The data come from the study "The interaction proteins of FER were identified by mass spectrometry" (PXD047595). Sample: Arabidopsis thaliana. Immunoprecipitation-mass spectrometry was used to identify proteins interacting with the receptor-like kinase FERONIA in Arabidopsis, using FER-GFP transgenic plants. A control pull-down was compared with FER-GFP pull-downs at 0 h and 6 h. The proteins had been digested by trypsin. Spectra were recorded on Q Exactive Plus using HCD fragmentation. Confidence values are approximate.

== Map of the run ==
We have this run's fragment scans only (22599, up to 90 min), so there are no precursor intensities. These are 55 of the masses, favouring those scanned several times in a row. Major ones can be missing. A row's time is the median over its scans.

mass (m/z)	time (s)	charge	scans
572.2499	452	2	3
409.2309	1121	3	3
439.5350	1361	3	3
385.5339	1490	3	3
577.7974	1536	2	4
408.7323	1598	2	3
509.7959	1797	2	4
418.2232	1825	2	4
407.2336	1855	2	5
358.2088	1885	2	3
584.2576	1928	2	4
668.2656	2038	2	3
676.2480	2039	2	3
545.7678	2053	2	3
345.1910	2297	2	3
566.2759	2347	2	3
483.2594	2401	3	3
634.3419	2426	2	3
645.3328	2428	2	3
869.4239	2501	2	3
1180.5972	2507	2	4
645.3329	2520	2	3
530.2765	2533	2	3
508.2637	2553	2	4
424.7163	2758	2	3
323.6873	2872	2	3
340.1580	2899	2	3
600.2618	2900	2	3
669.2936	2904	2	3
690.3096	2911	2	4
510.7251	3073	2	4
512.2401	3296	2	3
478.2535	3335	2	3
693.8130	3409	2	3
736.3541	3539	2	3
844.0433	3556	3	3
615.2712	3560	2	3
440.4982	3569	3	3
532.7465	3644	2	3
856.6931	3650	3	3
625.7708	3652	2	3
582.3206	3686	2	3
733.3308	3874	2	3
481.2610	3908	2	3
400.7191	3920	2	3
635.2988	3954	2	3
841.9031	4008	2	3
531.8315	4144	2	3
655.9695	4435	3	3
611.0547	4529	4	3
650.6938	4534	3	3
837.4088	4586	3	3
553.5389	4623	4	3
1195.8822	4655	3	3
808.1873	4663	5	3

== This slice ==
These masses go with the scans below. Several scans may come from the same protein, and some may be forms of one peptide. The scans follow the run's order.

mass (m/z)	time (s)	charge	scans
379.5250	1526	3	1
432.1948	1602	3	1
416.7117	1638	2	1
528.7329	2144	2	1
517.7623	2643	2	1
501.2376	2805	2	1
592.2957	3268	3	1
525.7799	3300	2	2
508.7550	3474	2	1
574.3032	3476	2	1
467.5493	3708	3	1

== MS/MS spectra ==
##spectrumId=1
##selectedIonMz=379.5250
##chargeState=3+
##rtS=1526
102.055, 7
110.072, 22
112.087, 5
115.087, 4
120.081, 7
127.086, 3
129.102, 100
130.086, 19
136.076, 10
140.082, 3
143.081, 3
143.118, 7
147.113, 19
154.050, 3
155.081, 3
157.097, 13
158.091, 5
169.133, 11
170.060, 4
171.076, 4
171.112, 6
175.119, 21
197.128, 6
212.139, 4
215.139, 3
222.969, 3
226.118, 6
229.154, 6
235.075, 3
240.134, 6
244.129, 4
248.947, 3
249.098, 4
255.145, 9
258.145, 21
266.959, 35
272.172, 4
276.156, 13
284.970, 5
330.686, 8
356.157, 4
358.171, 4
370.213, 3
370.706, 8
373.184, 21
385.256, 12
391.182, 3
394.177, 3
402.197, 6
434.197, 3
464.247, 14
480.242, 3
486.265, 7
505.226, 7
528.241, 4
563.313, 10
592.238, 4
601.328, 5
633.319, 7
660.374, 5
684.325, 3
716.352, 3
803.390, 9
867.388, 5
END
Candidates, best first: {"LGVSM[Oxidation]KNDEK": 0.99}
Protein: Elongation factor 2 (LOS1, Q9ASR1)
Ions assigned:
  129.102 y1-H2O+
  258.145 y2-H2O+
  147.113 y1+
  130.086 y1-NH3+
  276.156 y2+
  803.390 y7-CH4SO+
  633.319 y5+
  505.226 y4+
  102.055 imm. E
  143.118 a2+
  402.197 y7-CH4SO++
  171.112 b2+
  867.388 y7+
  434.197 y7++
  391.182 y3+

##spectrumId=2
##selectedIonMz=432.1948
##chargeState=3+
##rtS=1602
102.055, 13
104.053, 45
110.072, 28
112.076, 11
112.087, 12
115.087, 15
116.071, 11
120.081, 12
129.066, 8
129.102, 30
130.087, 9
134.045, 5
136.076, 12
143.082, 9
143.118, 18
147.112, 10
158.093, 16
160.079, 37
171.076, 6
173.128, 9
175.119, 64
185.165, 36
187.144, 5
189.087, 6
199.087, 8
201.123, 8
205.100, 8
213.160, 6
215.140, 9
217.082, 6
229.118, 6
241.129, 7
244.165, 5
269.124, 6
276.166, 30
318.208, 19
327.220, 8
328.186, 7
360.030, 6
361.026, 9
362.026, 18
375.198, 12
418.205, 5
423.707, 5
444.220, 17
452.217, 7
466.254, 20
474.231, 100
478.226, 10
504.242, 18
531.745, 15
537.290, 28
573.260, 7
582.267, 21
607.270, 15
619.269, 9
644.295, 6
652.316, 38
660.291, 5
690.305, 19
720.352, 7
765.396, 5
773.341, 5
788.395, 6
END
Candidates, best first: {"MTDTRADEAER": 0.99}
Protein: Elongation factor 2 (LOS1, Q9ASR1)
Ions assigned:
  474.231 y8++
  175.119 y1+
  104.053 imm. M
  582.267 y10++
  690.305 y6+
  504.242 y4+
  444.220 internal-DTRA
  158.093 y1-NH3+
  531.745 y9++
  102.055 imm. E
  112.087 imm. R-NH3
  375.198 y3+
  619.269 y5+
  205.100 a2+
  573.260 y10-H2O++
  423.707 y7++

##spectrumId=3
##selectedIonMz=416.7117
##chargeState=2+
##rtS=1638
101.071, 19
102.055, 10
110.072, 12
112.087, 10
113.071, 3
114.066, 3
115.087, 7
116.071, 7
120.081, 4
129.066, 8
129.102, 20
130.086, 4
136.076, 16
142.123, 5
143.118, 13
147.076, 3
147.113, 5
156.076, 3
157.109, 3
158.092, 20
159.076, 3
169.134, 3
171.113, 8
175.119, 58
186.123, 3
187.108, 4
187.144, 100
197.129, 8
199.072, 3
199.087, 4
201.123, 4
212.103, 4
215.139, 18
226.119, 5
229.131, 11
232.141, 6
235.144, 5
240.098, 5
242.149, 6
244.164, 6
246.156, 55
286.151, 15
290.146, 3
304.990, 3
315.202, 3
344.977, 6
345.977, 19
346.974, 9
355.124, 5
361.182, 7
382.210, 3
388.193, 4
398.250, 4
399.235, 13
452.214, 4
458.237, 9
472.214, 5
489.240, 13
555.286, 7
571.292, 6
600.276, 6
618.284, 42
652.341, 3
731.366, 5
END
Candidates, best first: {"TLEQDAR": 0.99}
Protein: Berberine bridge enzyme-like 24 (At5g44380, Q9FKV0)
Ions assigned:
  187.144 a2+
  175.119 y1+
  246.156 y2+
  618.284 y5+
  158.092 y1-NH3+
  101.071 imm. Q
  215.139 b2+
  489.240 y4+
  229.131 y2-NH3+
  102.055 imm. E
  112.087 imm. R-NH3
  197.129 b2-H2O+
  361.182 y3+
  600.276 y5-H2O+
  472.214 y4-NH3+
  731.366 y6+
  157.109 y1-H2O+

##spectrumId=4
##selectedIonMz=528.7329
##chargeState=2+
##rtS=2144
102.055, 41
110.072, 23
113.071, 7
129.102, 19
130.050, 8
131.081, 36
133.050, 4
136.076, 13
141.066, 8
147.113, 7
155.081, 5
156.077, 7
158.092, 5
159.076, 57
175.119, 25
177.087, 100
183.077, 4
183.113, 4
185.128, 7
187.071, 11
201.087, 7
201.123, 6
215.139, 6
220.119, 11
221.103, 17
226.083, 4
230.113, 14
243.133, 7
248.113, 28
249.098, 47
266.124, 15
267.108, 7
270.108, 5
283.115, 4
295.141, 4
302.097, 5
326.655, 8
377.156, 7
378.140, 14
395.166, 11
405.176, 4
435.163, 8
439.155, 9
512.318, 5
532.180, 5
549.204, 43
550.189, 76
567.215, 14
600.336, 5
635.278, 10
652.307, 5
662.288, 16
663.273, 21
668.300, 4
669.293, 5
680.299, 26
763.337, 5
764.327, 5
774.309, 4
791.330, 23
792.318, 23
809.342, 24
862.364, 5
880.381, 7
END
Candidates, best first: {"QHEGDLEASA": 0.99}
Protein: Large ribosomal subunit protein P3y (RPP3B, Q9LVC9)
Ions assigned:
  177.087 y2+
  550.189 b5-NH3+
  159.076 y2-H2O+
  249.098 b2-NH3+
  549.204 b5-H2O+
  102.055 imm. E
  248.113 b2-H2O+
  680.299 b6+
  809.342 b7+
  792.318 b7-NH3+
  110.072 imm. H
  663.273 b6-NH3+
  266.124 b2+
  378.140 b3-NH3+
  567.215 b5+
  230.113 y3-H2O+
  395.166 b3+
  187.071 internal-EG
  439.155 internal-HEGD
  435.163 b4-NH3+
  267.108 internal-HE
  377.156 b3-H2O+
  243.133 internal-LE
  201.087 internal-EA
  880.381 b8+
  215.139 internal-LE-CO
  862.364 b8-H2O+
  652.307 a6+
  302.097 internal-EGD
  183.077 internal-EA-H2O
  405.176 b7++

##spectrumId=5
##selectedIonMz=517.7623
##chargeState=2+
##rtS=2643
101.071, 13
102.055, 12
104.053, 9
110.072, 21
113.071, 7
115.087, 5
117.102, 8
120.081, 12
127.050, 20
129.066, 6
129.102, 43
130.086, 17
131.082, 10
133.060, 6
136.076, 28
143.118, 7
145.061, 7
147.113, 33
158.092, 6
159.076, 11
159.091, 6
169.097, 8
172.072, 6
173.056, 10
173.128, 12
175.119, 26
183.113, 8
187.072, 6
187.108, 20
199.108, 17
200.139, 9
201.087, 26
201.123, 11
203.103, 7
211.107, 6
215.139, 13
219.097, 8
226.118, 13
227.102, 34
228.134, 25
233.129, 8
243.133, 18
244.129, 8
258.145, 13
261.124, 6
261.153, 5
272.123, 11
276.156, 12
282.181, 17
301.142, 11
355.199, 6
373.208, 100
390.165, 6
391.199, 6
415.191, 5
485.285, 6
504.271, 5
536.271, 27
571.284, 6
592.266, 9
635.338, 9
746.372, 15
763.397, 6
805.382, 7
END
Candidates, best first: {"GDVQVYPEK": 0.99}
Protein: Elongation factor 2 (LOS1, Q9ASR1)
Ions assigned:
  373.208 y3+
  129.102 y1-H2O+
  147.113 y1+
  136.076 imm. Y
  536.271 y4+
  130.086 y1-NH3+
  746.372 y6-NH3+
  101.071 imm. Q
  258.145 y2-H2O+
  276.156 y2+
  102.055 imm. E
  272.123 b3+
  173.056 b2+
  635.338 y5+
  244.129 a3+
  145.061 a2+
  391.199 internal-QVY
  390.165 internal-YPE
  355.199 y3-H2O+
  763.397 y6+

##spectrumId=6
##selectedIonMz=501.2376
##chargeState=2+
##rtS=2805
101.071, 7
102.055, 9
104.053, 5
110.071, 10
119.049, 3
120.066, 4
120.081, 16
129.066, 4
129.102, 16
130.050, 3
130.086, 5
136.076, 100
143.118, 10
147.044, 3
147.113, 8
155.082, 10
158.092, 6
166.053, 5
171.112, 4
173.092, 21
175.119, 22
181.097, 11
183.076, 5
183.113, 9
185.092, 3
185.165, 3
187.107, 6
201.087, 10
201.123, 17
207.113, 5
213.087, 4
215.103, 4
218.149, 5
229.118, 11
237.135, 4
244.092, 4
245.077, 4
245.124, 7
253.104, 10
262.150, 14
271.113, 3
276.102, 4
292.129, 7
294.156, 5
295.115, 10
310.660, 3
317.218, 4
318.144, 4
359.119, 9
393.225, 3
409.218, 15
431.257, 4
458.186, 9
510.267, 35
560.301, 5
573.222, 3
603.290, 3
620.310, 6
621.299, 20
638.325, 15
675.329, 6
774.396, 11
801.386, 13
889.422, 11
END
Candidates, best first: {"EAYQTFSR": 0.99}
Protein: Elongation factor 2 (LOS1, Q9ASR1)
Ions assigned:
  136.076 imm. Y
  510.267 y4+
  175.119 y1+
  173.092 a2+
  621.299 y5-NH3+
  120.081 imm. F
  638.325 y5+
  409.218 y3+
  262.150 y2+
  801.386 y6+
  201.087 b2+
  102.055 a1+
  292.129 internal-YQ
  245.124 y2-NH3+
  101.071 imm. Q
  620.310 y5-H2O+
  158.092 y1-NH3+
  183.076 b2-H2O+
  310.660 y5-H2O++

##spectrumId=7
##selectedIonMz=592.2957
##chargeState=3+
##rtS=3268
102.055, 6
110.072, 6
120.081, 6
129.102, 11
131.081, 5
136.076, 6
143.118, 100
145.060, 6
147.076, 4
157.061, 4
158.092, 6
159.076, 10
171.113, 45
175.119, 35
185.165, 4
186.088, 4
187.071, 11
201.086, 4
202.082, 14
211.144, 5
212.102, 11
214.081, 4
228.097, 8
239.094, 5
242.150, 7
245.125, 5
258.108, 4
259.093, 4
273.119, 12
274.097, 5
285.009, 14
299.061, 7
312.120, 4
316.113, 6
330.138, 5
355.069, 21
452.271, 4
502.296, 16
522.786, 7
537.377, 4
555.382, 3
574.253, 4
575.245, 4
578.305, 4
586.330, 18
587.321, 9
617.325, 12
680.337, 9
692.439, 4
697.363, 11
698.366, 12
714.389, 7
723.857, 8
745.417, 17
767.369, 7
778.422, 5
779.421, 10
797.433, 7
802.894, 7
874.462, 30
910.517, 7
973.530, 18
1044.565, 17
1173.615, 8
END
Candidates, best first: {"AVASSGEEAVEKDEVVR": 0.90}
Protein: Annexin D4 (ANN4, Q9ZVJ6)
Ions assigned:
  143.118 a2+
  171.113 b2+
  175.119 y1+
  874.462 y7+
  973.530 y8+
  745.417 y6+
  1044.565 y9+
  502.296 y4+
  617.325 y5+
  187.071 internal-GE
  159.076 internal-AS
  680.337 y12++
  723.857 y13++
  1173.615 y10+
  767.369 y14++
  522.786 y9++
  242.150 b3+
  802.894 y15++
  316.113 internal-GEE
  158.092 y1-NH3+
  145.060 internal-SG
  102.055 imm. E
  131.081 internal-AS-CO
  578.305 y10-H2O++
  201.086 internal-EA
  259.093 internal-EE

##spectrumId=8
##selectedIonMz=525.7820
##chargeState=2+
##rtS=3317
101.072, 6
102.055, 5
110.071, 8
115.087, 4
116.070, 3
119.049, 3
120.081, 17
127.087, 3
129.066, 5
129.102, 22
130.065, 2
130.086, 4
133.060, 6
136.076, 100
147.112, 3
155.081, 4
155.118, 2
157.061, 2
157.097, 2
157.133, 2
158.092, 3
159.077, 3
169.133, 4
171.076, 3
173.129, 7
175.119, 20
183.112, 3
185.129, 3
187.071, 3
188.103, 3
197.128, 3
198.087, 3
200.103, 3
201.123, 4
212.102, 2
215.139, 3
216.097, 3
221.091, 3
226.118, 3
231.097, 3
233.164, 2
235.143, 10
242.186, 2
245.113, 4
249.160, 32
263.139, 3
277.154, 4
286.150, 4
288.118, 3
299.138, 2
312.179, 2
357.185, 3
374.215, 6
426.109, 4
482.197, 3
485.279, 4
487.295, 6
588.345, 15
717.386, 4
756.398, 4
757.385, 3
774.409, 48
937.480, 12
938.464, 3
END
Candidates, best first: {"LYGETLAQR": 0.99}
Protein: Annexin D4 (ANN4, Q9ZVJ6)
Ions assigned:
  136.076 imm. Y
  774.409 y7+
  249.160 a2+
  175.119 y1+
  588.345 y5+
  937.480 y8+
  374.215 y3+
  487.295 y4+
  101.072 imm. Q
  102.055 imm. E
  717.386 y6+
  277.154 b2+
  756.398 y7-H2O+
  286.150 y2-NH3+
  158.092 y1-NH3+
  357.185 y3-NH3+
  197.128 internal-TL-H2O
  159.077 internal-GE-CO
  187.071 internal-GE
  231.097 internal-ET
  200.103 internal-AQ
  757.385 y7-NH3+
  215.139 internal-TL
  185.129 internal-LA
  288.118 internal-GET
  221.091 internal-YG
  157.133 internal-LA-CO

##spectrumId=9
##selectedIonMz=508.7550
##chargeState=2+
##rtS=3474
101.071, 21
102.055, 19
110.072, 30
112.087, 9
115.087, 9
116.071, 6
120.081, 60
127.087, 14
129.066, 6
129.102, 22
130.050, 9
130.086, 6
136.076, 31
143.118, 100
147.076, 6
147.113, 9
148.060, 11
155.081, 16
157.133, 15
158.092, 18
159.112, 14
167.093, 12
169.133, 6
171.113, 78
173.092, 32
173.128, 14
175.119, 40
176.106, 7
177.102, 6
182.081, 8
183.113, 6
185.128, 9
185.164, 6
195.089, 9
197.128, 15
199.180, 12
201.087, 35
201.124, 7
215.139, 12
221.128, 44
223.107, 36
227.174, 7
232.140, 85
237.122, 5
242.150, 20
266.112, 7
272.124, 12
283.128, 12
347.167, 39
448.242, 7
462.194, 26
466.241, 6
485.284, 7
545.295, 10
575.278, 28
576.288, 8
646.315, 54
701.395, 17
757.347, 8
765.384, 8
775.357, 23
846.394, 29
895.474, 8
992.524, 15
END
Candidates, best first: {"GLAEAIDDGR": 0.99}
Protein: Elongation factor 2 (LOS1, Q9ASR1)
Ions assigned:
  143.118 a2+
  232.140 y2+
  171.113 b2+
  646.315 y6+
  175.119 y1+
  347.167 y3+
  201.087 internal-AE
  173.092 internal-AE-CO
  846.394 y8+
  575.278 y5+
  462.194 y4+
  775.357 y7+
  242.150 b3+
  102.055 imm. E
  158.092 y1-NH3+
  157.133 internal-LA-CO
  272.124 internal-AEA
  185.128 internal-LA
  112.087 imm. R-NH3
  757.347 y7-H2O+

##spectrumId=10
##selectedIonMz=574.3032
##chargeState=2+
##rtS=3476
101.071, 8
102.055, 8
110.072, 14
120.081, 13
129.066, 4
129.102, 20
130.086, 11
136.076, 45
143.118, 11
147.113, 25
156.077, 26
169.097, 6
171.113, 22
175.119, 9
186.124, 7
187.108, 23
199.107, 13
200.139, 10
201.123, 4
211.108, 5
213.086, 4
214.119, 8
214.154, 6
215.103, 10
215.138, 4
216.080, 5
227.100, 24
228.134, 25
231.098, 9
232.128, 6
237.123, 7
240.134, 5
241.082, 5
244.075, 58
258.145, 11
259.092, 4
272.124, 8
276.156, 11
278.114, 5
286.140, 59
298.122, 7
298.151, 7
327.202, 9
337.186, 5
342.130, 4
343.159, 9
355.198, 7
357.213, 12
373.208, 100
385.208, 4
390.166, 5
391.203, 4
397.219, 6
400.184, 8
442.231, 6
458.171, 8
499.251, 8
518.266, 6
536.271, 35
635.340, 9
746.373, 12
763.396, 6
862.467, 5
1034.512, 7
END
Compared with scan 5, this peptide measures about 113.08 Da heavier. Shared peaks include that scan's y1+, y2+, y3+, y4+, y5+ and y6+. Moved by the same mass: that scan's b2+ to 286.140 (b3+ here), b3+ to 385.208 (b4+ here).
Candidates, best first: {"LGDVQVYPEK": 0.99}
Protein: Elongation factor 2 (LOS1, Q9ASR1)
Ions assigned:
  373.208 y3+
  286.140 b3+
  136.076 imm. Y
  536.271 y4+
  228.134 internal-VQ
  147.113 y1+
  187.108 internal-DV-CO
  171.113 b2+
  129.102 y1-H2O+
  746.373 y6-NH3+
  357.213 a4+
  130.086 y1-NH3+
  276.156 y2+
  143.118 a2+
  258.145 a3+
  215.103 internal-DV
  200.139 internal-VQ-CO
  343.159 internal-DVQ
  327.202 internal-VQV
  635.340 y5+
  102.055 imm. E
  400.184 internal-GDVQ
  101.071 imm. Q
  272.124 internal-GDV
  1034.512 y9+
  355.198 y3-H2O+
  442.231 internal-DVQV
  518.266 y4-H2O+
  763.396 y6+
  862.467 y7+
  390.166 internal-YPE
  385.208 b4+

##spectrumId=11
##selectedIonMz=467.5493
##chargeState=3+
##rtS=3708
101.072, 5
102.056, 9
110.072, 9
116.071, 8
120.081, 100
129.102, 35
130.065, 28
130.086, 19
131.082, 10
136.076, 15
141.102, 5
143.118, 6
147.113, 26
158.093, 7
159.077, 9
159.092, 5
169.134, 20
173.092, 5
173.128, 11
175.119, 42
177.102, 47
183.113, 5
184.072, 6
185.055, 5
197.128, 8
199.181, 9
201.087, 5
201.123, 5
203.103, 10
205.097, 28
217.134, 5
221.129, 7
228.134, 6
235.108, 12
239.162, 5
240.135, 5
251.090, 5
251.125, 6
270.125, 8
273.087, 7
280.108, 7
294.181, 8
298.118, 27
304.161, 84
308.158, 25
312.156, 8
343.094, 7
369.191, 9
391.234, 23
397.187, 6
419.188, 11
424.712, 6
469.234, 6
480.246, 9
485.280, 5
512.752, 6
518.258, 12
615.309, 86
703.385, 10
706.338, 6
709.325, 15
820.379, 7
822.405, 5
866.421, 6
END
Candidates, best first: {"NDFSAEEKDAFK": 0.99}
Protein: ER membrane protein complex subunit 10 (At1g65270, A0A654EWV8)
Ions assigned:
  120.081 imm. F
  129.102 y1-H2O+
  147.113 y1+
  130.086 y1-NH3+
  369.191 y6++
  102.056 imm. E
  480.246 y4+
  294.181 y2+
  866.421 y7+
  424.712 y7-H2O++
  512.752 y9++
  469.234 y8++
  183.113 y3++

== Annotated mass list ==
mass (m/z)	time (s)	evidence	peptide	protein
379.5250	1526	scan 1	LGVSM[Oxidation]KNDEK	LOS1
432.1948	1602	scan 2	MTDTRADEAER	LOS1
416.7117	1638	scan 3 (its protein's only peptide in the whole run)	TLEQDAR	At5g44380 (rests on one peptide)
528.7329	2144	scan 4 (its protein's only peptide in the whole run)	QHEGDLEASA	RPP3B (rests on one peptide)
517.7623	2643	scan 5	GDVQVYPEK	LOS1
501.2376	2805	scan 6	EAYQTFSR	LOS1
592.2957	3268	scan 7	AVASSGEEAVEKDEVVR	ANN4
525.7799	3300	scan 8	LYGETLAQR	ANN4
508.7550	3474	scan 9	GLAEAIDDGR	LOS1
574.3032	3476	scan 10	LGDVQVYPEK	LOS1
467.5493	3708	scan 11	NDFSAEEKDAFK	ER membrane protein complex subunit 10 (A0A654EWV8)

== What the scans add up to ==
- Scans 1, 2, 5, 6, 9 and 10: 6 peptides of Elongation factor 2 (LOS1, Q9ASR1). These scans cover residues 56-66, 173-180, 197-206, 301-310 and 597-606 of its 843 residues.
- Scans 7 and 8: 2 peptides of Annexin D4 (ANN4, Q9ZVJ6). These scans cover residues 181-197 and 290-298 of its 319 residues.